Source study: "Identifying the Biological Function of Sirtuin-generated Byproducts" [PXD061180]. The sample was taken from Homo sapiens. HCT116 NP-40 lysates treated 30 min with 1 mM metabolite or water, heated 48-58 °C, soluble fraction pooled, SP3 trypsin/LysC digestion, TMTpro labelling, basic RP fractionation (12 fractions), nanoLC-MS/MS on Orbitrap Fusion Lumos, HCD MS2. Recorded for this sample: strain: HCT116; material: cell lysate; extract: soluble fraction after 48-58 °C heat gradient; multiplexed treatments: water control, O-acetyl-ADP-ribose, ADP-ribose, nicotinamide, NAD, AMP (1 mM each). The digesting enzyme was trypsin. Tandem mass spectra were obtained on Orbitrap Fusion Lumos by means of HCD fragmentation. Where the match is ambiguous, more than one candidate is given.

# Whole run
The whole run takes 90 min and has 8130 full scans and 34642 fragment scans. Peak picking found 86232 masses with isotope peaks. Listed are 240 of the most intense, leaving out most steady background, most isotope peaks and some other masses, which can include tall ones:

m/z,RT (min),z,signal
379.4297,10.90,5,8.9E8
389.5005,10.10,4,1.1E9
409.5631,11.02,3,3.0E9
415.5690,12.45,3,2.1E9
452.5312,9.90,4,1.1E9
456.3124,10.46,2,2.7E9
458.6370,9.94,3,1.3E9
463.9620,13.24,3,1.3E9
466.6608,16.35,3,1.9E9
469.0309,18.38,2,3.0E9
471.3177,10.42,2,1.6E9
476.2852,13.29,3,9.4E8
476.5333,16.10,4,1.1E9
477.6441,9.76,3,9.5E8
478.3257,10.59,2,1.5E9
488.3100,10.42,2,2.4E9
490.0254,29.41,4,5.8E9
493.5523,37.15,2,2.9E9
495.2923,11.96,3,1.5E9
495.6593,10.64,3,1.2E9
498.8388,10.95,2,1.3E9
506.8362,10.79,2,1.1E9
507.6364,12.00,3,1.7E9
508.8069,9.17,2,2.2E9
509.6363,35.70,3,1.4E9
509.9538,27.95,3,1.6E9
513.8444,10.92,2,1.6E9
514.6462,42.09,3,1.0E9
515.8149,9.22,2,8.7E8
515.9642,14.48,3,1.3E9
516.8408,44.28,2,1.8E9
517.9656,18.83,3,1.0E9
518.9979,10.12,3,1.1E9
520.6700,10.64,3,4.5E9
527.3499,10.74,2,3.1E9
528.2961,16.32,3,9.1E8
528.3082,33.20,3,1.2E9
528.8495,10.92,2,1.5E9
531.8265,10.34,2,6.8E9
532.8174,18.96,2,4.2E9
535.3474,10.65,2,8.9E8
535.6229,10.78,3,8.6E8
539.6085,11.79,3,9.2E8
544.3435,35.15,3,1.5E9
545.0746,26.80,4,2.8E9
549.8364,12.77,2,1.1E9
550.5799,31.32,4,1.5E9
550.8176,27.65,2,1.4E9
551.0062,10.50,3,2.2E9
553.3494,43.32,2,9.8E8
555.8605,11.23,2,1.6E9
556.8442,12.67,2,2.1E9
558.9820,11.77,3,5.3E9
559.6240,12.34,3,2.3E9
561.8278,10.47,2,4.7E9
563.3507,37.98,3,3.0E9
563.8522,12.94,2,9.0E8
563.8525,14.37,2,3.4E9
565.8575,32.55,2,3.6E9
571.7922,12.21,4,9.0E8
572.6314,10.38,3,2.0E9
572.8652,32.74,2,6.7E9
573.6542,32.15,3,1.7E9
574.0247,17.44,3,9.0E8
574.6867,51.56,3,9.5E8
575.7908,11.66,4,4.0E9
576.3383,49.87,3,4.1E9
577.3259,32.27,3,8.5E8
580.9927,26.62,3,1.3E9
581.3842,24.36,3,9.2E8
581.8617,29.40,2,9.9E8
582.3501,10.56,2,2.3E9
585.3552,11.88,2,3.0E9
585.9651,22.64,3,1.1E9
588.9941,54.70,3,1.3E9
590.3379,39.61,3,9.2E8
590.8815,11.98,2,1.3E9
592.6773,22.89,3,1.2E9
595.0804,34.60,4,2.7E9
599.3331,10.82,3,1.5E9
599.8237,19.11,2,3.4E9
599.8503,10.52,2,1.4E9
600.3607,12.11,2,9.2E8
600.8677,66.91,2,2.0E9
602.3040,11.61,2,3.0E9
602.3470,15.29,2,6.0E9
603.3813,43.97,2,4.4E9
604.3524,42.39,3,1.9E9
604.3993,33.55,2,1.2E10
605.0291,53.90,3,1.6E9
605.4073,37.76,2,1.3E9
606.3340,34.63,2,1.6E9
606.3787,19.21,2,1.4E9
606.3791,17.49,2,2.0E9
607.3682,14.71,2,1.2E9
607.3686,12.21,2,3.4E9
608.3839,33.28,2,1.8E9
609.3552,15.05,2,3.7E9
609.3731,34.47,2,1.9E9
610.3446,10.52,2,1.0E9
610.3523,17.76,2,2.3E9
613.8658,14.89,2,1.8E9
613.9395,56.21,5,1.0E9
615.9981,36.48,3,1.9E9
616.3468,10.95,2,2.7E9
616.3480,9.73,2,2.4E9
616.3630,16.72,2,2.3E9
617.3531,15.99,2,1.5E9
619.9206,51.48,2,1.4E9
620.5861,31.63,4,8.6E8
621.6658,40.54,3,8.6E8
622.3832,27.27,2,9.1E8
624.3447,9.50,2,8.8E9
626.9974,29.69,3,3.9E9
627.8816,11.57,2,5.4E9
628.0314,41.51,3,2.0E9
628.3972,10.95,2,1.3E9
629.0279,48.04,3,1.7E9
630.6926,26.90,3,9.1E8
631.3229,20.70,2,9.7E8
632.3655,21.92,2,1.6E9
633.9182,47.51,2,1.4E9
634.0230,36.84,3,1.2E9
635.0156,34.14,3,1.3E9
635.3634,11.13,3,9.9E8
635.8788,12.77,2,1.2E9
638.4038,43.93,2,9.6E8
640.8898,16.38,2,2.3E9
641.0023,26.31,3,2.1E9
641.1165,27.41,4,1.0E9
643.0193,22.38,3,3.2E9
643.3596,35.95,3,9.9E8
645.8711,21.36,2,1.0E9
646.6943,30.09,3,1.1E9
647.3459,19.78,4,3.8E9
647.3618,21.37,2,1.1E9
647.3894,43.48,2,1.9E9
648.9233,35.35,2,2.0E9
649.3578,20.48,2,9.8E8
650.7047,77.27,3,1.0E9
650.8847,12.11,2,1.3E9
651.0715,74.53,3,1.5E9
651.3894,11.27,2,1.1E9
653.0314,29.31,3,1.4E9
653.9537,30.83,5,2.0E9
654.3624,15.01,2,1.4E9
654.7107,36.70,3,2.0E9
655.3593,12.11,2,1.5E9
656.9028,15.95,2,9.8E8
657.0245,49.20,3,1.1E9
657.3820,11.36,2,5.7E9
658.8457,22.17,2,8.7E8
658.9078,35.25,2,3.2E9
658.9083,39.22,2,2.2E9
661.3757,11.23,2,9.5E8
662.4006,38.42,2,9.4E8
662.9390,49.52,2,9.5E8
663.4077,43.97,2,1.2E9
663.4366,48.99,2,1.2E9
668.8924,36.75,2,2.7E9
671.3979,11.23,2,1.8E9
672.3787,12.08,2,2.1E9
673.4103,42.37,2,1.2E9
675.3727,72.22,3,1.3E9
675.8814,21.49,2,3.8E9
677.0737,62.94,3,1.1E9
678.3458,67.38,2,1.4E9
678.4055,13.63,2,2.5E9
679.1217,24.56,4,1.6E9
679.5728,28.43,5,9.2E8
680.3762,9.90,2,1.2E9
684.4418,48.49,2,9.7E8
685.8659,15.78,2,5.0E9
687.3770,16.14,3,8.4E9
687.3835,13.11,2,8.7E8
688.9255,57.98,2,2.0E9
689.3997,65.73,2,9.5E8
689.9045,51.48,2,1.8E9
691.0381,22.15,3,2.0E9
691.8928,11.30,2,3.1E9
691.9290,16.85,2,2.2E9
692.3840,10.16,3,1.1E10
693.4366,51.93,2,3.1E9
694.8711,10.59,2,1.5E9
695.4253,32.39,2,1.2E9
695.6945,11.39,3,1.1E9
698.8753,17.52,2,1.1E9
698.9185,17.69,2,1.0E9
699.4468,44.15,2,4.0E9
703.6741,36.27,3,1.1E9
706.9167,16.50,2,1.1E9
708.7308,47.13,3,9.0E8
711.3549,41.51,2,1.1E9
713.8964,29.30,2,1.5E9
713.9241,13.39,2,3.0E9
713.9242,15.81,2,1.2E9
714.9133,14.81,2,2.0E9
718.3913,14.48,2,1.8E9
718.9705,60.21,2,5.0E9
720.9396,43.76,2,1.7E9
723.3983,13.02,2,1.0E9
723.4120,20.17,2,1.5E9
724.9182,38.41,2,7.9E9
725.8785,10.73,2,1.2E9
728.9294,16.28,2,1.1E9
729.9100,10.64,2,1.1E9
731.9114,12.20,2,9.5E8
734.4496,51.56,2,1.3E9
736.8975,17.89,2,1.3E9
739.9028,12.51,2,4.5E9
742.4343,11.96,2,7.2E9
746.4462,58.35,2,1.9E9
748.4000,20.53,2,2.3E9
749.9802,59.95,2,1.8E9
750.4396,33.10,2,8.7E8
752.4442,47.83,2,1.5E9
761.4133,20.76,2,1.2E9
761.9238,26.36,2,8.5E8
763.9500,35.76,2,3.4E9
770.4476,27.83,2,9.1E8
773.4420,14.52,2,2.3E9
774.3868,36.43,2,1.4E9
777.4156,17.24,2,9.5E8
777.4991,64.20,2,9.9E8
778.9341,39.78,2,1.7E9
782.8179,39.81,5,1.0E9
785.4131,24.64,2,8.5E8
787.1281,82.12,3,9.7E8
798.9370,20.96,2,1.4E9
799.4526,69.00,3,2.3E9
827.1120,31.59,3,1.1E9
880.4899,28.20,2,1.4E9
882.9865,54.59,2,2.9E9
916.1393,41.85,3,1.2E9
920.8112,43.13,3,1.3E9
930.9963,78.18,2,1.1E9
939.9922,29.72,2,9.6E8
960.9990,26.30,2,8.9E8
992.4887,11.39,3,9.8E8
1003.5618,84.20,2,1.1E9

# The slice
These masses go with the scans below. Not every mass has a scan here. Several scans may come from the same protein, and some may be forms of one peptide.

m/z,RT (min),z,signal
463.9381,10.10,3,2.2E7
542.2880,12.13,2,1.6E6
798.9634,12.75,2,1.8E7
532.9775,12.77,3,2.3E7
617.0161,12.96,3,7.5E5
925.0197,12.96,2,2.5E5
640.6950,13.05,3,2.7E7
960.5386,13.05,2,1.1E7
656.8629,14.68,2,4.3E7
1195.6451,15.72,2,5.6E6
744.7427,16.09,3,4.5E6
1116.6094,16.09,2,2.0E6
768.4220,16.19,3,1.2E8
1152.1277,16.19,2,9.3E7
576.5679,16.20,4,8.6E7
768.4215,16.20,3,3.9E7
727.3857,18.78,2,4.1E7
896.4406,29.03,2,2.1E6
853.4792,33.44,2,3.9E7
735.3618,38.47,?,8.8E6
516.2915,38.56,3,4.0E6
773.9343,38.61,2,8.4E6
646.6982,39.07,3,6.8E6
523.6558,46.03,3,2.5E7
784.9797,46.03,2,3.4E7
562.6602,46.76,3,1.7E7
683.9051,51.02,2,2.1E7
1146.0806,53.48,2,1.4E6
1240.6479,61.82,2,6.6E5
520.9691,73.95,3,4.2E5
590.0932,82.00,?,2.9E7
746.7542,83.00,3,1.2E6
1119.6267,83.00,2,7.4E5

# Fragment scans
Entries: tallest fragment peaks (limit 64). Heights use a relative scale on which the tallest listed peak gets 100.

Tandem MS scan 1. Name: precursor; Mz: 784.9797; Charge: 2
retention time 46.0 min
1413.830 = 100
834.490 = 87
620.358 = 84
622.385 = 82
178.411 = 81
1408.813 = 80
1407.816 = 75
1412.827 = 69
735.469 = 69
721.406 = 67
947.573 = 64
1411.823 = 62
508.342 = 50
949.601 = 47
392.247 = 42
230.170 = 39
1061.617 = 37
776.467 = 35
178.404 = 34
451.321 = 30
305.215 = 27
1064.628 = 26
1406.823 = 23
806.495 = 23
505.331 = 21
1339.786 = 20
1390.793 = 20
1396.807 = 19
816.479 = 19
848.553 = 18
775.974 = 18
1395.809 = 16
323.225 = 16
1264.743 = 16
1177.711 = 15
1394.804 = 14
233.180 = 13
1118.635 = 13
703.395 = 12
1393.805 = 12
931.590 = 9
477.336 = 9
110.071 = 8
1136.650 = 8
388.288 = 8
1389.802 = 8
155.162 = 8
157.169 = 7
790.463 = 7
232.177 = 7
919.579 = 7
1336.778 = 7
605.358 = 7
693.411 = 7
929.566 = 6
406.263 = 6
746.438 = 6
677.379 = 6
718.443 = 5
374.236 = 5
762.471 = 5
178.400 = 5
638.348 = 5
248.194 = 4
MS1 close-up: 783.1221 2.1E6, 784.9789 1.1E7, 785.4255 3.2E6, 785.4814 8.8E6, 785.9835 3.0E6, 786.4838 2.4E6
Ranked matches:
  [TMTpro]-SIDTIINGK[TMTpro] (prob. 0.99)
Peak assignments: whole tag at 305.215 | b1 at 392.247 | y1 at 451.321 | a2 at 477.336 | b2 at 505.331 | y2 at 508.342 | y3-NH3 at 605.358 | b3 at 620.358 | y3 at 622.385 | a4 at 693.411 | b4-H2O at 703.395 | y4-NH3 at 718.443 | b4 at 721.406 | y4 at 735.469 | p-H2O 2+ at 775.974 | p-NH3 2+ at 776.467 | a5 at 806.495 | b5-H2O at 816.479 | b5 at 834.490 | y5 at 848.553 | a6 at 919.579 | b6-H2O at 929.566 | y6-H2O at 931.590 | b6 at 947.573 | y6 at 949.601 | b7 at 1061.617 | y7 at 1064.628 | b8 at 1118.635 | y8 at 1177.711

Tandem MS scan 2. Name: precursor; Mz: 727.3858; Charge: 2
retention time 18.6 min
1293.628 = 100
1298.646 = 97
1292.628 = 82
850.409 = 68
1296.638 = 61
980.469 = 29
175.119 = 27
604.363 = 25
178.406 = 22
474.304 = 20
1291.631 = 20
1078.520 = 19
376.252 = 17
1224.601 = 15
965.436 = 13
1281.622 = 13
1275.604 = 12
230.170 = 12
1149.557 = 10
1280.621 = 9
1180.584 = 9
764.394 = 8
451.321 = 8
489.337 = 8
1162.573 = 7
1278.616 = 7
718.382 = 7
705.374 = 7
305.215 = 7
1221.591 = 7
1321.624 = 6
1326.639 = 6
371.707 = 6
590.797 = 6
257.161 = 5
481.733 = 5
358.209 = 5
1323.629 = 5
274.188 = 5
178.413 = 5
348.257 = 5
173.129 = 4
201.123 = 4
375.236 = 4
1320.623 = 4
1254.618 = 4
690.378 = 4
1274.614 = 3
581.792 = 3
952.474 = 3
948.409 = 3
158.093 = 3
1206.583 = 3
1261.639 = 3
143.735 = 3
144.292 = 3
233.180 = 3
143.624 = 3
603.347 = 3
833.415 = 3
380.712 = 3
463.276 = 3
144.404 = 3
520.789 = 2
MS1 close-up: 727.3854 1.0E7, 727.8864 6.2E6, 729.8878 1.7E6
Ranked matches:
  [TMTpro]-ALDC[Carbamidomethyl]SEVTVR (prob. 0.99)
Peak assignments: y1-NH3 at 158.093 | y1 at 175.119 | y2-NH3 at 257.161 | y2 at 274.188 | whole tag at 305.215 | a1 at 348.257 | y3-NH3 at 358.209 | y3 at 375.236 | b1 at 376.252 | y4 at 474.304 | b2 at 489.337 | y5 at 603.347 | b3 at 604.363 | y6 at 690.378 | p-H2O 2+ at 718.382 | b4 at 764.394 | b5-H2O at 833.415 | y7 at 850.409 | y8-NH3 at 948.409 | a6 at 952.474 | y8 at 965.436 | b6 at 980.469 | y9 at 1078.520 | b8-H2O at 1162.573 | b8 at 1180.584 | b9-H2O at 1261.639

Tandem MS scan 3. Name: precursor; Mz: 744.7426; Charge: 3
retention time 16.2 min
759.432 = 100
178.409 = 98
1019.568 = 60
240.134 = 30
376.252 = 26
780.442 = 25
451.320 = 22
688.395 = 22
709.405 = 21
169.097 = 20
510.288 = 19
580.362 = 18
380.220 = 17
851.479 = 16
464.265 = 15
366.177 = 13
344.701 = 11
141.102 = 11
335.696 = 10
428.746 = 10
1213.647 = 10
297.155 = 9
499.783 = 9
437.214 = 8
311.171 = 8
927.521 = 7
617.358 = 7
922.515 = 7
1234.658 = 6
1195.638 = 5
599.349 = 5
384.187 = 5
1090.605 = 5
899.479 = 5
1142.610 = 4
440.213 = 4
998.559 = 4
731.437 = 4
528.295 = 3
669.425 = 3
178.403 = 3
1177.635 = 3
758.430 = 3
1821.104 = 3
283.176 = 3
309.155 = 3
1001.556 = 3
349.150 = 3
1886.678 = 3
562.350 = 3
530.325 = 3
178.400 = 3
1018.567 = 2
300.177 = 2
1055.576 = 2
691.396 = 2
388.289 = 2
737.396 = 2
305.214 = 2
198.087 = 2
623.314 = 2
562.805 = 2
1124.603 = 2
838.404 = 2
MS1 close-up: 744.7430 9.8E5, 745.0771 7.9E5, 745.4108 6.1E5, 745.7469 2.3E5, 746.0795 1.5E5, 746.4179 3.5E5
Ranked matches:
  [TMTpro]-APGSAAPAAGSAPAAAEEK[TMTpro] (prob. 0.99)
Peak assignments: int(AP-CO) at 141.102 | int(AP) at 169.097 | int(AAP) at 240.134 | int(PAAG) at 297.155 | whole tag at 305.214 | int(AAPA) at 311.171 | b1 at 376.252 | int(PGSAA) at 384.187 | int(PAAAE) at 440.213 | y1 at 451.320 | y7 2+ at 510.288 | b3 at 530.325 | y2-H2O at 562.350 | y2 at 580.362 | b4-H2O at 599.349 | b4 at 617.358 | b5 at 688.395 | y3-H2O at 691.396 | y3 at 709.405 | a6 at 731.437 | y13 2+ at 737.396 | b6 at 759.432 | y4 at 780.442 | y5 at 851.479 | y6 at 922.515 | b8 at 927.521 | b9 at 998.559 | y7-H2O at 1001.556 | y7 at 1019.568 | b10 at 1055.576 | y8 at 1090.605 | b11-H2O at 1124.603 | b11 at 1142.610 | y9 at 1177.635 | b12-H2O at 1195.638 | b12 at 1213.647 | y10 at 1234.658

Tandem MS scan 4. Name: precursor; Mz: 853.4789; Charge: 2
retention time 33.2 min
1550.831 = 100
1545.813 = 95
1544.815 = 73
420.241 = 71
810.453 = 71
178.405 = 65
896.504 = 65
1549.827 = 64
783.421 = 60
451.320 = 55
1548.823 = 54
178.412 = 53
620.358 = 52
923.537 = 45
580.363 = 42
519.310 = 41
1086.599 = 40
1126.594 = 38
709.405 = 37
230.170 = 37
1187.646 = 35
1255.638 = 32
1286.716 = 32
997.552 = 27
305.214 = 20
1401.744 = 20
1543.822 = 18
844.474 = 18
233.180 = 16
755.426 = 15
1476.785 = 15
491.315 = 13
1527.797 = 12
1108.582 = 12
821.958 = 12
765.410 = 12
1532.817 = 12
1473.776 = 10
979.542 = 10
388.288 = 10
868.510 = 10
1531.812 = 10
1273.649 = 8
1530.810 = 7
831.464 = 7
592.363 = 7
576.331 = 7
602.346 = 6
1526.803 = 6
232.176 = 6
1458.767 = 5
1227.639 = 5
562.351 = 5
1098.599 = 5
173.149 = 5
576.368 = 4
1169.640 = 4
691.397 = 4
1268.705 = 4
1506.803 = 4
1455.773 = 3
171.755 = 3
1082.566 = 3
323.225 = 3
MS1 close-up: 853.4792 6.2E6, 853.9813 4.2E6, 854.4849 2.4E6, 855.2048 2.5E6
Ranked matches:
  [TMTpro]-DVTYLTEEK[TMTpro] (prob. 0.99)
Peak assignments: whole tag at 305.214 | b1 at 420.241 | y1 at 451.320 | a2 at 491.315 | b2 at 519.310 | y2-H2O at 562.351 | y2 at 580.363 | a3 at 592.363 | b3-H2O at 602.346 | b3 at 620.358 | y3-H2O at 691.397 | y3 at 709.405 | a4 at 755.426 | b4-H2O at 765.410 | b4 at 783.421 | y4 at 810.453 | p-H2O 2+ at 844.474 | a5 at 868.510 | b5 at 896.504 | y5 at 923.537 | b6-H2O at 979.542 | b6 at 997.552 | y6 at 1086.599 | a7 at 1098.599 | b7-H2O at 1108.582 | b7 at 1126.594 | y7-H2O at 1169.640 | y7 at 1187.646 | a8 at 1227.639 | b8 at 1255.638 | y8-H2O at 1268.705 | y8 at 1286.716

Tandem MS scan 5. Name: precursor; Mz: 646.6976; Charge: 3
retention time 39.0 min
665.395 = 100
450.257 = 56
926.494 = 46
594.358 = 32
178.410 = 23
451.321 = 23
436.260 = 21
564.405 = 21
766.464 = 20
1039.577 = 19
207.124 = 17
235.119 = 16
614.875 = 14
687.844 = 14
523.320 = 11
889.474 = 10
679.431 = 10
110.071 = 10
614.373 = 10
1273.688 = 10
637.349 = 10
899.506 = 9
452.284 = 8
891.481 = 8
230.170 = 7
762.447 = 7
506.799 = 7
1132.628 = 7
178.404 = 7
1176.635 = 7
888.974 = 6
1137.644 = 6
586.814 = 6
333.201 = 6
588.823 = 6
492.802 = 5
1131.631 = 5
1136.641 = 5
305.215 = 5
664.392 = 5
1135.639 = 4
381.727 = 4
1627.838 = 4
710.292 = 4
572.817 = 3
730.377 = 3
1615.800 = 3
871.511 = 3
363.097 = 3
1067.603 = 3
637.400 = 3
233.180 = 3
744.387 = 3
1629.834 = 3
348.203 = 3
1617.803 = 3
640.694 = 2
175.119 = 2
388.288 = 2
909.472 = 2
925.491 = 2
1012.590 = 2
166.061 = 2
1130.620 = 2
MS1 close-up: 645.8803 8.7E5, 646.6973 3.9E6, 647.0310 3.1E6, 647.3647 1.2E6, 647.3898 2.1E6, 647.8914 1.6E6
Ranked matches:
  [TMTpro]-FAAAPHIC[Carbamidomethyl]SDLK[TMTpro] (prob. 0.99)
Peak assignments: imm. H at 110.071 | int(PH-CO) at 207.124 | int(PH) at 235.119 | whole tag at 305.215 | int(PHI) at 348.203 | int(C[Carbamidomethyl]SD) at 363.097 | b6 2+ at 450.257 | y1 at 451.321 | b1 at 452.284 | b7 2+ at 506.799 | b2 at 523.320 | y2 at 564.405 | b8 2+ at 586.814 | y7 2+ at 588.823 | b3 at 594.358 | y8 2+ at 637.349 | a4 at 637.400 | p-H2O 3+ at 640.694 | b4 at 665.395 | y3 at 679.431 | b10 2+ at 687.844 | int(PHIC[Carbamidomethyl]SD) at 710.292 | b11 2+ at 744.387 | b5 at 762.447 | y4 at 766.464 | a6 at 871.511 | b6 at 899.506 | y5-NH3 at 909.472 | y5 at 926.494 | b7 at 1012.590 | y6 at 1039.577 | y7 at 1176.635 | y8 at 1273.688

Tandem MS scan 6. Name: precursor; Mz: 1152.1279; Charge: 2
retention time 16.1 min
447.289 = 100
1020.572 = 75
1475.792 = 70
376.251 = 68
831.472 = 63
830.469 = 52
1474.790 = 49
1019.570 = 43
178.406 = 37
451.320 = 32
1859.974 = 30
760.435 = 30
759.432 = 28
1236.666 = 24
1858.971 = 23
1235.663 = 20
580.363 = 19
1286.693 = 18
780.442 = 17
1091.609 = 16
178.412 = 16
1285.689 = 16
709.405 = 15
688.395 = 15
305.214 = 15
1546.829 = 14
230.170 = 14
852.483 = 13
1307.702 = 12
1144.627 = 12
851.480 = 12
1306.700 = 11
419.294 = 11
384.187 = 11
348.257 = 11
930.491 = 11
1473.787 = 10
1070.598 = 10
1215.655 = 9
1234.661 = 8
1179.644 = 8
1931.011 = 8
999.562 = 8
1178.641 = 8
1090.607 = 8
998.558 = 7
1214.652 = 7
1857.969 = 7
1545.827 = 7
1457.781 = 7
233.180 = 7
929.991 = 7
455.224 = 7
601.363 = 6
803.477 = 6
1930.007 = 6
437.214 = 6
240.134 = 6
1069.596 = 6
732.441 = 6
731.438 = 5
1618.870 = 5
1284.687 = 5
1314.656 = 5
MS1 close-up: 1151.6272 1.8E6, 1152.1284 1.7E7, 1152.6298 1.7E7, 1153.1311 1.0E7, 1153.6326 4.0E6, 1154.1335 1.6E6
Against scan 3, this peptide measures about 71.04 Da heavier. Shared peaks include scan 3's y1, y2, y3, y4, y5, y7, y8 and y10. Moved by the same mass: that scan's b3 to 601.363 (b4 here), b4 to 688.395 (b5 here), b5 to 759.432 (b6 here), b6 to 830.469 (b7 here), b8 to 998.558 (b9 here).
Ranked matches:
  [TMTpro]-AAPGSAAPAAGSAPAAAEEK[TMTpro] (prob. 0.99)
Peak assignments: int(AAP) at 240.134 | whole tag at 305.214 | a1 at 348.257 | b1 at 376.251 | int(PGSAA) at 384.187 | a2 at 419.294 | b2 at 447.289 | y1 at 451.320 | int(PAAGSA) at 455.224 | y2 at 580.363 | b4 at 601.363 | b5 at 688.395 | y3 at 709.405 | a6 at 731.438 | b6 at 759.432 | y4 at 780.442 | b7 at 830.469 | y5 at 851.480 | b9 at 998.558 | b9 13C at 999.562 | y7 at 1019.570 | b10 at 1069.596 | y8 at 1090.607 | y10 at 1234.661 | b13 at 1284.687 | y13 at 1473.787

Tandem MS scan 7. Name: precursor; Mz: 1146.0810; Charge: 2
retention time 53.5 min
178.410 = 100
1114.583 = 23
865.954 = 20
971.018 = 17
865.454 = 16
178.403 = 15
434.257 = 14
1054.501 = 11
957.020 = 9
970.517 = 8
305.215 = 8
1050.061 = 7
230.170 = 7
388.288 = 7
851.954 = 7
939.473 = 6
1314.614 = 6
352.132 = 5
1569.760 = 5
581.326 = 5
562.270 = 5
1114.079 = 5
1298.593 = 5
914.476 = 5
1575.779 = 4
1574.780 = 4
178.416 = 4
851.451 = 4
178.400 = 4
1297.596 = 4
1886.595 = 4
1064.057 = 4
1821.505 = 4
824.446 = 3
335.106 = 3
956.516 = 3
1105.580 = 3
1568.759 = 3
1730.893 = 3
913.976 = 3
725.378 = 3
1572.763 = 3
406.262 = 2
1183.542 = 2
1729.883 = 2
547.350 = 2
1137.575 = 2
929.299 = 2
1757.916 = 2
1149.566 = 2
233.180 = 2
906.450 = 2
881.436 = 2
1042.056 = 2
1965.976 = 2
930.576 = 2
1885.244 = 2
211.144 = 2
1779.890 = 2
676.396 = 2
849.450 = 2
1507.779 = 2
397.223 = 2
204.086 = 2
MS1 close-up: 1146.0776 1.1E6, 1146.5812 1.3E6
Ranked matches:
  [TMTpro]-EFGSVDDENK[TMTpro]PIW[Oxidation]M (prob. 0.60)
  [TMTpro]-EFGSVDDENK[TMTpro]PIWM[Oxidation] (prob. 0.40)
The peaks do not settle the modification site.
Peak assignments for the first candidate: whole tag at 305.215 | y2 at 352.132 | a1 at 406.262 | b1 at 434.257 | y4 at 562.270 | b2 at 581.326 | int(ENK[TMTpro]) at 676.396 | b4 at 725.378 | b5 at 824.446 | b10 2+ at 865.454 | b10 2+ 13C at 865.954 | b11 2+ at 913.976 | b11 2+ 13C at 914.476 | b6 at 939.473 | b12 2+ at 970.517 | b12 2+ 13C at 971.018 | b7 at 1054.501 | p-NH3 2+ at 1137.575 | b8 at 1183.542 | b9 at 1297.596 | b9 13C at 1298.593 | b10 at 1729.883 | b10 13C at 1730.893

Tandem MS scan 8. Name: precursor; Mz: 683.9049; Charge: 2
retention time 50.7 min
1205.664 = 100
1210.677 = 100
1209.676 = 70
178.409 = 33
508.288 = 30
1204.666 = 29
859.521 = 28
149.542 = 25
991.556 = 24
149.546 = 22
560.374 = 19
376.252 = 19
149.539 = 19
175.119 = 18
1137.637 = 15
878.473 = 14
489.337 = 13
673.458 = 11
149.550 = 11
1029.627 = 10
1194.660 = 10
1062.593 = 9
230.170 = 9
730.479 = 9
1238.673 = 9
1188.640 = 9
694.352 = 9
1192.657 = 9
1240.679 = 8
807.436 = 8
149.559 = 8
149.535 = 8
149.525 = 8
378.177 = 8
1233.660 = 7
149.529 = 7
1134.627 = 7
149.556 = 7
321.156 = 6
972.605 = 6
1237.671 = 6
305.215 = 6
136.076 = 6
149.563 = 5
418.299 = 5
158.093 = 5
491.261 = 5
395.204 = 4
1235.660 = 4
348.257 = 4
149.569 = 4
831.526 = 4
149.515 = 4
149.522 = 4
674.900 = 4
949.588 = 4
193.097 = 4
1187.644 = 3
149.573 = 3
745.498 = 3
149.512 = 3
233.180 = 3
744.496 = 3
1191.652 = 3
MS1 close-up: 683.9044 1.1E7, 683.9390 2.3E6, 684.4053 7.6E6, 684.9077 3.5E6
Ranked matches:
  [TMTpro]-ALALGELGYR (prob. 0.99)
Peak assignments: imm. Y at 136.076 | y1-NH3 at 158.093 | y1 at 175.119 | whole tag at 305.215 | y2-NH3 at 321.156 | a1 at 348.257 | b1 at 376.252 | y3-NH3 at 378.177 | y3 at 395.204 | b2 at 489.337 | y4-NH3 at 491.261 | y4 at 508.288 | b3 at 560.374 | b4 at 673.458 | p-H2O 2+ at 674.900 | y6 at 694.352 | b5 at 730.479 | y7 at 807.436 | a6 at 831.526 | b6 at 859.521 | y8 at 878.473 | b7 at 972.605 | y9 at 991.556 | b8 at 1029.627

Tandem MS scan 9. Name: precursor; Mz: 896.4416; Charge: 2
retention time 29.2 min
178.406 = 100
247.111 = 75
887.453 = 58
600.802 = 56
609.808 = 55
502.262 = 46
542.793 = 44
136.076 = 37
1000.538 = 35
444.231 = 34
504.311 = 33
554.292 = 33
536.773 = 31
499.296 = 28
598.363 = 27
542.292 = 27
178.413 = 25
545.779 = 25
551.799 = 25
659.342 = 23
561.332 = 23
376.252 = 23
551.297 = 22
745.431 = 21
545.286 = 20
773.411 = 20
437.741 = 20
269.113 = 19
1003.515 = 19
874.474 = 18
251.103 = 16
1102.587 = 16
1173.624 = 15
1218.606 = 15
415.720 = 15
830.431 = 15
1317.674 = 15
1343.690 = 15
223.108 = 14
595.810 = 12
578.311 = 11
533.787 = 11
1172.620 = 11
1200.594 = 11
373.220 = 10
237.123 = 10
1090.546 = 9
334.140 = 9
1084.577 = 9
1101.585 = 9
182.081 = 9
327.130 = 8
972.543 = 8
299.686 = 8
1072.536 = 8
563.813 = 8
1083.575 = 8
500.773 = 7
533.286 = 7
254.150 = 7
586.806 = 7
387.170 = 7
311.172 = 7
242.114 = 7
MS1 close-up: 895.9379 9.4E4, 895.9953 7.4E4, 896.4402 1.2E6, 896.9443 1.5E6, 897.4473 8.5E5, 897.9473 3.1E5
Ranked matches:
  [TMTpro]-AQGPDGGLTASTYSY (prob. 0.99)
Peak assignments: imm. Y at 136.076 | y1 at 182.081 | y2-H2O at 251.103 | y2 at 269.113 | int(GPDG) at 327.130 | b1 at 376.252 | b2 at 504.311 | b3 at 561.332 | b5 at 773.411 | b6 at 830.431 | b7 at 887.453 | a8 at 972.543 | b8 at 1000.538 | b9-H2O at 1083.575 | b9-H2O 13C at 1084.577 | b9 at 1101.585 | b10 at 1172.620 | b10 13C at 1173.624

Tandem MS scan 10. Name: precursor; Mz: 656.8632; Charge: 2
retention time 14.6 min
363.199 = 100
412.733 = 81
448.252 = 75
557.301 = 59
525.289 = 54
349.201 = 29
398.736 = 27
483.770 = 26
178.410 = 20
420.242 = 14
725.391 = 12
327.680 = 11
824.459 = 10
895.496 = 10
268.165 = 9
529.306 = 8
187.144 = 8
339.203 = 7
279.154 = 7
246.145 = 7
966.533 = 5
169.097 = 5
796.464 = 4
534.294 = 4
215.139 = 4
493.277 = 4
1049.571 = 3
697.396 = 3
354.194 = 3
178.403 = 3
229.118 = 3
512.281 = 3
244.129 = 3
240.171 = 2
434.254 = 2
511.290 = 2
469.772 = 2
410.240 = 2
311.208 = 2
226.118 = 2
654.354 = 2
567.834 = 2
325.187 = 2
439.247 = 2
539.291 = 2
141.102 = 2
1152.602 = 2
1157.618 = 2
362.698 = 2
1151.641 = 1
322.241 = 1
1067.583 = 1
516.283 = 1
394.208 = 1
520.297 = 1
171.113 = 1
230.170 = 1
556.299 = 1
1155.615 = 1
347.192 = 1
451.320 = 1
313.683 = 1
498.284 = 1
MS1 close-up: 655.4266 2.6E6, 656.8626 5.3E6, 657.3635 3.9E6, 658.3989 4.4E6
Ranked matches:
  [TMTpro]-DHPAVAATLN (prob. 0.99)
Peak assignments: int(PA-CO) at 141.102 | int(PA) at 169.097 | int(AV) at 171.113 | int(TL-CO) at 187.144 | int(TL) at 215.139 | int(AAT-H2O) at 226.118 | y2-NH3 at 229.118 | int(AAT) at 244.129 | y2 at 246.145 | int(PAV) at 268.165 | int(PAVA) at 339.203 | y3 at 347.192 | int(PAVAA) at 410.240 | b5 2+ at 412.733 | b1 at 420.242 | b6-H2O 2+ at 439.247 | b6 2+ at 448.252 | b7 2+ at 483.770 | int(PAVAAT) at 511.290 | b8-H2O 2+ at 525.289 | a2 at 529.306 | b8 2+ at 534.294 | b2-H2O at 539.291 | b2 at 557.301 | b3 at 654.354 | a4 at 697.396 | b4 at 725.391 | a5 at 796.464 | b5 at 824.459 | b6 at 895.496 | b7 at 966.533 | b8-H2O at 1049.571 | b8 at 1067.583

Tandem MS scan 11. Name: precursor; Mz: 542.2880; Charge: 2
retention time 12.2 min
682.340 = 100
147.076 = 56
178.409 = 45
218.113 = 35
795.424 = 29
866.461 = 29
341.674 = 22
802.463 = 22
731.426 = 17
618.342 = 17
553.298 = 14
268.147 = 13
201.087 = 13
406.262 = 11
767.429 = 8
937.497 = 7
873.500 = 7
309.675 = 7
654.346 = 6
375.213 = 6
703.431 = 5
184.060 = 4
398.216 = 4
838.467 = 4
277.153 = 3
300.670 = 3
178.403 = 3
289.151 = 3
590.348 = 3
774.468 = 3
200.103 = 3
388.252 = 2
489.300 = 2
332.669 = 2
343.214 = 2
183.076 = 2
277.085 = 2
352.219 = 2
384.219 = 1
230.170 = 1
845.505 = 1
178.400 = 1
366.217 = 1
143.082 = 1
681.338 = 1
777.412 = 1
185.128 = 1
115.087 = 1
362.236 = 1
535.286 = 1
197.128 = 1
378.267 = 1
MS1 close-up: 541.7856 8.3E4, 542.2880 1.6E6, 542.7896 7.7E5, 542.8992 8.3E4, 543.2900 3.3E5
Ranked matches:
  [TMTpro]-TM[Oxidation]ELAAQ (prob. 0.99)
Peak assignments: int(AA-CO) at 115.087 | int(AA) at 143.082 | y1 at 147.076 | int(LA) at 185.128 | y2-H2O at 200.103 | y2-NH3 at 201.087 | y2 at 218.113 | int(M[Oxidation]E) at 277.085 | y3 at 289.151 | a1 at 378.267 | b1 at 406.262 | b2-CH4SO at 489.300 | b2-H2O at 535.286 | b2 at 553.298 | b3-CH4SO at 618.342 | a3 at 654.346 | b3 at 682.340 | b4-CH4SO at 731.426 | a4 at 767.429 | b4-H2O at 777.412 | b4 at 795.424 | b5-CH4SO at 802.463 | a5 at 838.467 | b5 at 866.461 | b6-CH4SO at 873.500 | b6 at 937.497

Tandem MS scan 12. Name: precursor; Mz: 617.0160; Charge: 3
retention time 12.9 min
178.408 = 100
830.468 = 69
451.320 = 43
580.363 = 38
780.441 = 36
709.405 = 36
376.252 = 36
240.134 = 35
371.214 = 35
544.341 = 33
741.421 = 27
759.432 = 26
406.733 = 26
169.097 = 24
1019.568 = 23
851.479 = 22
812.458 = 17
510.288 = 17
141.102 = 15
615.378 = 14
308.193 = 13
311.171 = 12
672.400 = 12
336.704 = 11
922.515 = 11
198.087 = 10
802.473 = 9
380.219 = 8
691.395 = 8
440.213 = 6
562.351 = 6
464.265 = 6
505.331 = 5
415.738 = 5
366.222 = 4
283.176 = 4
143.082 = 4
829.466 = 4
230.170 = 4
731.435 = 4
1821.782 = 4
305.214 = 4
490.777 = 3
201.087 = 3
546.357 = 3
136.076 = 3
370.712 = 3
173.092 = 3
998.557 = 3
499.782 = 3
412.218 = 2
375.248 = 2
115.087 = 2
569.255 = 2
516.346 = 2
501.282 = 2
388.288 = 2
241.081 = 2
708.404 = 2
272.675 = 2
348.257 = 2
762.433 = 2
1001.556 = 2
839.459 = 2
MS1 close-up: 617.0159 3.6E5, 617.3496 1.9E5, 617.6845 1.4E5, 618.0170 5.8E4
Relative to scan 3, this peptide measures about 383.18 Da lighter. Shared peaks include scan 3's y1, y2, y3, y4, y5, y6, y7 and y7 2+. Shifted by that mass: that scan's b8 to 544.341 (b3 here), b9 to 615.378 (b4 here), b10 to 672.400 (b5 here), b11 to 759.432 (b6 here), b12 to 830.468 (b7 here).
Ranked matches:
  [TMTpro]-APAAGSAPAAAEEK[TMTpro] (prob. 0.99)
Peak assignments: int(AA-CO) at 115.087 | int(PA-CO) at 141.102 | int(AA) at 143.082 | int(PA) at 169.097 | int(AE-CO) at 173.092 | int(AE) at 201.087 | int(PAA) at 240.134 | whole tag at 305.214 | int(APAA) at 311.171 | a1 at 348.257 | b1 at 376.252 | int(PAAAE) at 440.213 | y1 at 451.320 | y7-H2O 2+ at 501.282 | y7 2+ at 510.288 | a3 at 516.346 | b3 at 544.341 | y2-H2O at 562.351 | int(PAAAEE) at 569.255 | y2 at 580.363 | b4 at 615.378 | b5 at 672.400 | y3-H2O at 691.395 | y3 at 709.405 | a6 at 731.435 | b6-H2O at 741.421 | b6 at 759.432 | y4-H2O at 762.433 | y4 at 780.441 | a7 at 802.473 | b7-H2O at 812.458 | b7 at 830.468 | y5 at 851.479 | y6 at 922.515 | b9 at 998.557 | y7-H2O at 1001.556 | y7 at 1019.568

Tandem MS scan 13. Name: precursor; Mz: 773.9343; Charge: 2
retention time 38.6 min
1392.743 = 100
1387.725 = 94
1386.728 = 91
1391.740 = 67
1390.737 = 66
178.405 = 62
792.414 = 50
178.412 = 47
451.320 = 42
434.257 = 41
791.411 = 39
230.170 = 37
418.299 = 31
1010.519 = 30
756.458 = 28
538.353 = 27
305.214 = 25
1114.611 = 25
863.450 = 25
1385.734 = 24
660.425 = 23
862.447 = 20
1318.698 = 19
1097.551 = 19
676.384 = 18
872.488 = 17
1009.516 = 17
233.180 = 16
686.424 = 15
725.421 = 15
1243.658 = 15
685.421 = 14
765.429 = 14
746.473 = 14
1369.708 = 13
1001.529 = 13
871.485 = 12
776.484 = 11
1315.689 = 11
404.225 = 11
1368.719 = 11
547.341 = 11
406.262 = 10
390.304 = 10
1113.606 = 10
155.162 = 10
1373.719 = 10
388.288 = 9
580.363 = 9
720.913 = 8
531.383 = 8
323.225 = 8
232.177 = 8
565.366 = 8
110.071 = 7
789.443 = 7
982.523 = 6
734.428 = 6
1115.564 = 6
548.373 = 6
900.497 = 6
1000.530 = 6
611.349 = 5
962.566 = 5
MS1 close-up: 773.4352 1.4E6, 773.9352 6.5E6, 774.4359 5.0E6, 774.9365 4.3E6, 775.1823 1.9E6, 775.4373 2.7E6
Ranked matches:
  [TMTpro]-ELEDAFSK[TMTpro] (prob. 0.99)
Peak assignments: whole tag at 305.214 | a1 at 406.262 | b1 at 434.257 | y1 at 451.320 | y2 at 538.353 | b2 at 547.341 | b3 at 676.384 | y3 at 685.421 | y4 at 756.458 | b4 at 791.411 | b5 at 862.447 | y5 at 871.485 | y6-H2O at 982.523 | y6 at 1000.530 | b6 at 1009.516 | y7 at 1113.606

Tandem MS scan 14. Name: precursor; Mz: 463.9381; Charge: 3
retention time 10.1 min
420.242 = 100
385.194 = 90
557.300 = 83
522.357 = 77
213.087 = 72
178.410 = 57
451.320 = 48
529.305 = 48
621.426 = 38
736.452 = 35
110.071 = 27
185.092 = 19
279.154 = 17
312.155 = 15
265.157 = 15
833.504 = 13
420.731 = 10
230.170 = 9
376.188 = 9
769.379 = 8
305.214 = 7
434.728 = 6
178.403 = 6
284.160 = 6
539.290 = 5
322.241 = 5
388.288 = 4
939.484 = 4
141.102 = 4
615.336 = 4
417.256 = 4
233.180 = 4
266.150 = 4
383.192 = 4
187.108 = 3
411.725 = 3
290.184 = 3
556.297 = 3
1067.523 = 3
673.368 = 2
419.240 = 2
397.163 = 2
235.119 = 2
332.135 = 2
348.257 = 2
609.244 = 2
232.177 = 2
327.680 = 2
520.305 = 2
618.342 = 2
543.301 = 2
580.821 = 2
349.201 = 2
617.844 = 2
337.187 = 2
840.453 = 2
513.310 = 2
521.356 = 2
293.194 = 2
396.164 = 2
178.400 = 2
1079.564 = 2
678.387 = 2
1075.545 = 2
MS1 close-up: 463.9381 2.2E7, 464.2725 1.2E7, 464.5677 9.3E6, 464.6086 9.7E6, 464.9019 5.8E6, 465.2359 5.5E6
Ranked matches:
  [TMTpro]-DHPDVAK[TMTpro] (prob. 0.99)
Peak assignments: imm. H at 110.071 | int(PD-CO) at 185.092 | int(PD) at 213.087 | int(HP) at 235.119 | b2 2+ at 279.154 | whole tag at 305.214 | int(PDV) at 312.155 | b3 2+ at 327.680 | b4-H2O 2+ at 376.188 | int(PDVA) at 383.192 | b4 2+ at 385.194 | y5 2+ at 417.256 | b1 at 420.242 | b5 2+ at 434.728 | y1 at 451.320 | y2 at 522.357 | a2 at 529.305 | b2-H2O at 539.290 | b2 at 557.300 | y3 at 621.426 | y4 at 736.452 | b4 at 769.379 | y5 at 833.504 | b6 at 939.484

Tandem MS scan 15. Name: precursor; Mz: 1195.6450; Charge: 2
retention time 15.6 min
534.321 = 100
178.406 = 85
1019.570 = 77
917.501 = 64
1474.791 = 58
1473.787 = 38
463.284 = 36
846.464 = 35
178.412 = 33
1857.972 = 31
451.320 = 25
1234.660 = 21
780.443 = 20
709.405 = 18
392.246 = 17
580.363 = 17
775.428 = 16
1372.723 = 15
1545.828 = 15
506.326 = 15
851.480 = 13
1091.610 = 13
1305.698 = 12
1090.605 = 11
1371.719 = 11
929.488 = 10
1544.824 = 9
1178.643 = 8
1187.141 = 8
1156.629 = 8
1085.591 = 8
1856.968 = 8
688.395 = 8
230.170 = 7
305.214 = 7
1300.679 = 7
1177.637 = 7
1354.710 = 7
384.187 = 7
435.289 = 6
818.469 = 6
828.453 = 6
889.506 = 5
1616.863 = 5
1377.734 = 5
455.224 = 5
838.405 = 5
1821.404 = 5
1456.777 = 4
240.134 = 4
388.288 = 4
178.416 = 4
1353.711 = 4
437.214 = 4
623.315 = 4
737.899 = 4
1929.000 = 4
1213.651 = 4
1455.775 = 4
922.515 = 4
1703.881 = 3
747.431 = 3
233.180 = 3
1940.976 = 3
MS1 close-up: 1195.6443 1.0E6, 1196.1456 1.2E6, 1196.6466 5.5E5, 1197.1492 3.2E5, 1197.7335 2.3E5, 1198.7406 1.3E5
Compared with scan 6, the neutral mass is about 87.03 Da heavier. The peaks in common include scan 6's y2, y3, y4, y5, y7, y8, y10 and y13. Shifted by that mass: scan 6's b1 to 463.284 (b2 here), b2 to 534.321 (b3 here), b4 to 688.395 (b5 here), b5 to 775.428 (b6 here), b6 to 846.464 (b7 here).
Ranked matches:
  [TMTpro]-SAAPGSAAPAAGSAPAAAEEK[TMTpro] (prob. 0.99)
Peak assignments: int(AAP) at 240.134 | whole tag at 305.214 | int(PGSAA) at 384.187 | b1 at 392.246 | a2 at 435.289 | y1 at 451.320 | int(PAAGSA) at 455.224 | b2 at 463.284 | a3 at 506.326 | b3 at 534.321 | y2 at 580.363 | b5 at 688.395 | y3 at 709.405 | a6 at 747.431 | b6 at 775.428 | y4 at 780.443 | a7 at 818.469 | b7-H2O at 828.453 | b7 at 846.464 | y5 at 851.480 | a8 at 889.506 | b8 at 917.501 | y6 at 922.515 | y7 at 1019.570 | b10 at 1085.591 | y8 at 1090.605 | y8 13C at 1091.610 | b11 at 1156.629 | y9 at 1177.637 | y9 13C at 1178.643 | p-NH3 2+ at 1187.141 | b12 at 1213.651 | y10 at 1234.660 | b13 at 1300.679 | y11 at 1305.698 | b14-H2O at 1353.711 | b14-H2O 13C at 1354.710 | b14 at 1371.719 | b14 13C at 1372.723 | y13-H2O at 1455.775 | y13-H2O 13C at 1456.777 | y13 at 1473.787 | y13 13C at 1474.791 | y14 at 1544.824 | y14 13C at 1545.828 | y18 at 1856.968

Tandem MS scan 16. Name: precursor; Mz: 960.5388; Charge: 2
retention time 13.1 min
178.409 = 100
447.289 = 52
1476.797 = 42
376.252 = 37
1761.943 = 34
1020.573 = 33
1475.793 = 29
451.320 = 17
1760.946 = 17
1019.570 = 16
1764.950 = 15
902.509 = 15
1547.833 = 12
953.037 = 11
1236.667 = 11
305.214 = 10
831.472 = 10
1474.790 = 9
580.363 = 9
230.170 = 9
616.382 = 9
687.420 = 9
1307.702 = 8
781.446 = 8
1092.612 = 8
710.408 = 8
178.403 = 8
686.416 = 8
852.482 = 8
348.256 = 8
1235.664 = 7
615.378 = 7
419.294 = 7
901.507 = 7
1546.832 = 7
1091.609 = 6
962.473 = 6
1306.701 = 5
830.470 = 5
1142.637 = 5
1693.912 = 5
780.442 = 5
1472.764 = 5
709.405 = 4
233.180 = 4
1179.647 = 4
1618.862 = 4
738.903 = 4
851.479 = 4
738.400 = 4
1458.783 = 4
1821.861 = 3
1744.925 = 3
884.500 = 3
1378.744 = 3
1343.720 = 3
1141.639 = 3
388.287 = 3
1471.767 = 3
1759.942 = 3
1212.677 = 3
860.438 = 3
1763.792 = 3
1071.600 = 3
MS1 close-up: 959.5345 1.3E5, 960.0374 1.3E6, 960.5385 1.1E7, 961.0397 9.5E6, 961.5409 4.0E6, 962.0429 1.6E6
Against scan 12, the neutral mass is about 71.04 Da heavier. The peaks in common include scan 12's b1, y1, y2, y3, y4, y5 and y7. Shifted by that mass: that scan's b3 to 615.378 (b4 here), b4 to 686.416 (b5 here), b6 to 830.470 (b7 here), b7 to 901.507 (b8 here).
Ranked matches:
  [TMTpro]-AAPAAGSAPAAAEEK[TMTpro] (prob. 0.99)
Peak assignments: whole tag at 305.214 | a1 at 348.256 | b1 at 376.252 | a2 at 419.294 | b2 at 447.289 | y1 at 451.320 | y2 at 580.363 | b4 at 615.378 | b5 at 686.416 | y3 at 709.405 | y4 at 780.442 | b7 at 830.470 | y5 at 851.479 | b8 at 901.507 | y7 at 1019.570

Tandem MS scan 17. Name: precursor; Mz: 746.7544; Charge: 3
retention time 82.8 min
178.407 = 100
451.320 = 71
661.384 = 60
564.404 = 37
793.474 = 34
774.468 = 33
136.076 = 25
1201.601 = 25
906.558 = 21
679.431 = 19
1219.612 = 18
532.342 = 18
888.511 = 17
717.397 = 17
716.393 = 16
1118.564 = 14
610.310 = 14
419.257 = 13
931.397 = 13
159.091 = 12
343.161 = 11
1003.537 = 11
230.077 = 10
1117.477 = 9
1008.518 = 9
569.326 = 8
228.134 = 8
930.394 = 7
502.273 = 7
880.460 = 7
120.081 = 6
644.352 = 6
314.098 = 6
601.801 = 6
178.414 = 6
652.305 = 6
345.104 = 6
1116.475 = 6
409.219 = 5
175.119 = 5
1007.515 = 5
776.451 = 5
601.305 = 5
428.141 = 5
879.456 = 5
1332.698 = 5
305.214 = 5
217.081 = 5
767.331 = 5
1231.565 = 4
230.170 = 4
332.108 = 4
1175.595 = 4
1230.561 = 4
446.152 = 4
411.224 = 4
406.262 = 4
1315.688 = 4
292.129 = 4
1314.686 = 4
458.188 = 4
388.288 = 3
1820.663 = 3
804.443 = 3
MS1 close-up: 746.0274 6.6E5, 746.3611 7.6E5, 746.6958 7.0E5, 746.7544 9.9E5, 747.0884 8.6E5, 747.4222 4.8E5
Ranked matches:
  [TMTpro]-NLELNDDTILNDIK[TMTpro] (prob. 0.99)
Peak assignments: int(DT) at 217.081 | int(LN) at 228.134 | int(ND) at 230.077 | whole tag at 305.214 | int(DDT-H2O) at 314.098 | int(DDT) at 332.108 | int(LND) at 343.161 | int(NDD) at 345.104 | b1 at 419.257 | int(NDDT) at 446.152 | y1 at 451.320 | int(LNDD) at 458.188 | b2 at 532.342 | y2 at 564.404 | b3-NH3 at 644.352 | b3 at 661.384 | y3 at 679.431 | b4 at 774.468 | y4-NH3 at 776.451 | y4 at 793.474 | b5 at 888.511 | y5 at 906.558 | b6 at 1003.537 | b7 at 1118.564 | b8-H2O at 1201.601 | b8 at 1219.612 | b9-H2O at 1314.686 | b9-H2O 13C at 1315.688 | b9 at 1332.698
Likely co-fragmented peptide: [TMTpro]-TYFYQLWYDQDYAR [z=3] - y1 at 175.119 | y3 at 409.219 | b2 at 569.326 | y5 at 652.305 | b3 at 716.393 | y6 at 767.331 | b4 at 879.456 | y7 at 930.394 | b5 at 1007.515 | y8 at 1116.475

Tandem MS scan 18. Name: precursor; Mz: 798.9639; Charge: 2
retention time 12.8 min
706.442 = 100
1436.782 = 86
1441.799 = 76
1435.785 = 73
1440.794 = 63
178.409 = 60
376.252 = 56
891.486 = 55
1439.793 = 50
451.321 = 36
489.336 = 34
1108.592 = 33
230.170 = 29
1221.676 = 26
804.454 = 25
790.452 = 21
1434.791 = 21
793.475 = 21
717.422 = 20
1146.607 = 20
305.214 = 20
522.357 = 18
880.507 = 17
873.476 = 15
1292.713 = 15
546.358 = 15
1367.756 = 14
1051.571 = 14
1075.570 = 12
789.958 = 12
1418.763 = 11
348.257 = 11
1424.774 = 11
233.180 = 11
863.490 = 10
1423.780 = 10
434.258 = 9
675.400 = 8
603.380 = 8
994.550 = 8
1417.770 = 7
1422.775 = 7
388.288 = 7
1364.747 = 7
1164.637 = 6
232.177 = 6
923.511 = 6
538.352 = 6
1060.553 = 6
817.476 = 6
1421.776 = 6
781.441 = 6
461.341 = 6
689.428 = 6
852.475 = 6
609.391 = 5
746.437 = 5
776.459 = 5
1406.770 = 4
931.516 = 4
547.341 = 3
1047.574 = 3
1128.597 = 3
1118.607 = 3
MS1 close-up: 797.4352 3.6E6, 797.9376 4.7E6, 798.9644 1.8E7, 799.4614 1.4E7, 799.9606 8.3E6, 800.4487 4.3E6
Ranked matches:
  [TMTpro]-ALGGNSSPSAK[TMTpro] (prob. 0.99)
Peak assignments: whole tag at 305.214 | a1 at 348.257 | b1 at 376.252 | y1 at 451.321 | a2 at 461.341 | b2 at 489.336 | y2 at 522.357 | b3 at 546.358 | b4 at 603.380 | y3 at 609.391 | a5 at 689.428 | y4 at 706.442 | b5 at 717.422 | a6 at 776.459 | p-H2O 2+ at 789.958 | p-NH3 2+ at 790.452 | y5 at 793.475 | b6 at 804.454 | a7 at 863.490 | b7-H2O at 873.476 | y6 at 880.507 | b7 at 891.486 | y7 at 994.550 | a9 at 1047.574 | y8 at 1051.571 | b9 at 1075.570 | y9 at 1108.592 | a10 at 1118.607 | b10-H2O at 1128.597 | b10 at 1146.607 | y10 at 1221.676

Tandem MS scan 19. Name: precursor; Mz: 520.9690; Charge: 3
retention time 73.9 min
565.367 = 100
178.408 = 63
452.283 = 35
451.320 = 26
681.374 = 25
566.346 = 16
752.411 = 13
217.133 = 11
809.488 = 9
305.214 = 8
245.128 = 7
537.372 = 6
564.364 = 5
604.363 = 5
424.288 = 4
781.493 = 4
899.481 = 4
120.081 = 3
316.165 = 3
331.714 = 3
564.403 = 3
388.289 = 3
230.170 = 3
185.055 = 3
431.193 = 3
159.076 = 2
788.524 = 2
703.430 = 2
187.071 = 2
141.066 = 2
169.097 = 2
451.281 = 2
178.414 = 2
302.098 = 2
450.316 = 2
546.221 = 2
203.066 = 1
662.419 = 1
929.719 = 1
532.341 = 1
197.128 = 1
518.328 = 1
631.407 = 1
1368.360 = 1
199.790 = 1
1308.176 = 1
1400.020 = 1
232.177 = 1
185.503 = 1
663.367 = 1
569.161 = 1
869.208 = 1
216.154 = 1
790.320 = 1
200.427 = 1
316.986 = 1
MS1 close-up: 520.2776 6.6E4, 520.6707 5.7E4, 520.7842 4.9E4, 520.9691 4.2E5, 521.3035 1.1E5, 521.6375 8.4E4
Ranked matches: none found

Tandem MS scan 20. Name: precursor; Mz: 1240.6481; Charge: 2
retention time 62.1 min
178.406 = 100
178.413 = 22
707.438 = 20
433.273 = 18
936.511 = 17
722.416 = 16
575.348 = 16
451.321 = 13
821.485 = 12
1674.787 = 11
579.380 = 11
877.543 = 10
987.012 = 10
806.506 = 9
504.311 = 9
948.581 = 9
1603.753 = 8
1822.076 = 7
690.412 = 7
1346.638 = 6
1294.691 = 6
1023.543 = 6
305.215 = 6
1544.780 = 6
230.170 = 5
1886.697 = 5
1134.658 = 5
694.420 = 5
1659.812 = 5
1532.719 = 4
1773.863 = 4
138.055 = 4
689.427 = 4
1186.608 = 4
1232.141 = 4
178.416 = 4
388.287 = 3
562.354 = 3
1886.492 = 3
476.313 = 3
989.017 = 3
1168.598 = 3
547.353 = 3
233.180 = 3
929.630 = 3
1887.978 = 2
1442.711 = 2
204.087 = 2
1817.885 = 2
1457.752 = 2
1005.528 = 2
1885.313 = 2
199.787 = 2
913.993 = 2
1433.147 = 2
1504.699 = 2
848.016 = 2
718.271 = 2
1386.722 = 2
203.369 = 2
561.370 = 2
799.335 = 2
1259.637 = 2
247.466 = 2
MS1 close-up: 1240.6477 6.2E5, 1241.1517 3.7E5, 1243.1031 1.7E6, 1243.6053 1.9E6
Ranked matches:
  [TMTpro]-QAAFVDSYC[Carbamidomethyl]WAAVQQK[TMTpro] (prob. 0.99)
Peak assignments: whole tag at 305.215 | b1 at 433.273 | y1 at 451.321 | a2 at 476.313 | b2 at 504.311 | a3 at 547.353 | y2-H2O at 561.370 | y2-NH3 at 562.354 | b3 at 575.348 | y2 at 579.380 | y3-H2O at 689.427 | y3-NH3 at 690.412 | a4 at 694.420 | y3 at 707.438 | b4 at 722.416 | y4 at 806.506 | b5 at 821.485 | y5 at 877.543 | b6 at 936.511 | y6 at 948.581 | b7-H2O at 1005.528 | b7 at 1023.543 | y7 at 1134.658 | b8-H2O at 1168.598 | b8 at 1186.608 | p-NH3 2+ at 1232.141 | y8 at 1294.691 | b9 at 1346.638 | y9 at 1457.752 | b10 at 1532.719 | y10 at 1544.780 | b11 at 1603.753 | y11 at 1659.812 | b12 at 1674.787 | b13 at 1773.863

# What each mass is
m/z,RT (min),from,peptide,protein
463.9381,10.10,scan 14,[TMTpro]-DHPDVAK[TMTpro],KLC1 (or a close relative)
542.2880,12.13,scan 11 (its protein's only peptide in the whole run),[TMTpro]-TM[Oxidation]ELAAQ,CHMP4A (rests on one peptide)
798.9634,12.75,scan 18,[TMTpro]-ALGGNSSPSAK[TMTpro],RPLP2
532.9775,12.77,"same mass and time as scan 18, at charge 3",[TMTpro]-ALGGNSSPSAK[TMTpro],RPLP2
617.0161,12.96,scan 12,[TMTpro]-APAAGSAPAAAEEK[TMTpro],RPLP2
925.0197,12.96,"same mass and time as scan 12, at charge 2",[TMTpro]-APAAGSAPAAAEEK[TMTpro],RPLP2
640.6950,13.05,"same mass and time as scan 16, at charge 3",[TMTpro]-AAPAAGSAPAAAEEK[TMTpro],RPLP2
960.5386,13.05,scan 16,[TMTpro]-AAPAAGSAPAAAEEK[TMTpro],RPLP2
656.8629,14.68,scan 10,[TMTpro]-DHPAVAATLN,KLC1 (or a close relative)
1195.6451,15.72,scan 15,[TMTpro]-SAAPGSAAPAAGSAPAAAEEK[TMTpro],RPLP2
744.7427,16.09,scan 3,[TMTpro]-APGSAAPAAGSAPAAAEEK[TMTpro],RPLP2
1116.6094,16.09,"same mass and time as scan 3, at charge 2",[TMTpro]-APGSAAPAAGSAPAAAEEK[TMTpro],RPLP2
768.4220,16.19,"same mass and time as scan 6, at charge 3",[TMTpro]-AAPGSAAPAAGSAPAAAEEK[TMTpro],RPLP2
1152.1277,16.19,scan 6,[TMTpro]-AAPGSAAPAAGSAPAAAEEK[TMTpro],RPLP2
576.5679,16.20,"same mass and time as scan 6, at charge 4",[TMTpro]-AAPGSAAPAAGSAPAAAEEK[TMTpro],RPLP2
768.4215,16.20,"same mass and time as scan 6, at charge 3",[TMTpro]-AAPGSAAPAAGSAPAAAEEK[TMTpro],RPLP2
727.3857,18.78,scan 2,[TMTpro]-ALDC[Carbamidomethyl]SEVTVR,NAPRT
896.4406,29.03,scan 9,[TMTpro]-AQGPDGGLTASTYSY,NAPRT
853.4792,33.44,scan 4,[TMTpro]-DVTYLTEEK[TMTpro],UBE3A
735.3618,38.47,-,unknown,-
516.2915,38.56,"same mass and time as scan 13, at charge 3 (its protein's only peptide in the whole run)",[TMTpro]-ELEDAFSK[TMTpro],RNF146 (rests on one peptide)
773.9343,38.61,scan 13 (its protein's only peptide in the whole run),[TMTpro]-ELEDAFSK[TMTpro],RNF146 (rests on one peptide)
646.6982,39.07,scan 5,[TMTpro]-FAAAPHIC[Carbamidomethyl]SDLK[TMTpro],PANX1
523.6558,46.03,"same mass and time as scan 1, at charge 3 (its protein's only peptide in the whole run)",[TMTpro]-SIDTIINGK[TMTpro],GCLC (rests on one peptide)
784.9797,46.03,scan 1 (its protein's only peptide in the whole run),[TMTpro]-SIDTIINGK[TMTpro],GCLC (rests on one peptide)
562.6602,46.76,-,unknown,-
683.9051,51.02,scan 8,[TMTpro]-ALALGELGYR,NAPRT
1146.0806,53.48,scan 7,[TMTpro]-EFGSVDDENK[TMTpro]PIW[Oxidation]M (site uncertain),KLC1
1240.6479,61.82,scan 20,[TMTpro]-QAAFVDSYC[Carbamidomethyl]WAAVQQK[TMTpro],PANX1
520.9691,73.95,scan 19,unknown,-
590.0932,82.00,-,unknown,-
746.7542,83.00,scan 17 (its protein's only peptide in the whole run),[TMTpro]-NLELNDDTILNDIK[TMTpro],TTC27 (rests on one peptide)
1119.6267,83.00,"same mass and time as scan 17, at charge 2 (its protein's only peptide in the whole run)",[TMTpro]-NLELNDDTILNDIK[TMTpro],TTC27 (rests on one peptide)

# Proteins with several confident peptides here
- Scans 2, 8 and 9: 3 peptides of Nicotinate phosphoribosyltransferase (NAPRT, Q6XQN6). These scans cover residues 98-107, 173-187 and 304-313 of its 538 residues.
- Scans 3, 6, 12, 15, 16 and 18: 6 peptides of Large ribosomal subunit protein P2 (RPLP2, P05387). These scans cover residues 11-21 and 74-94 of its 115 residues.
- Scans 5 and 20: 2 peptides of Pannexin-1 (PANX1, Q96RD7). These scans cover residues 76-91 and 129-140 of its 426 residues.
- Scans 7, 10 and 14: 3 peptides of Kinesin light chain 1 (KLC1, Q07866). These scans cover residues 292-301, 334-340 and 415-428 of its 573 residues. 2 of the peptides could also come from a close relative.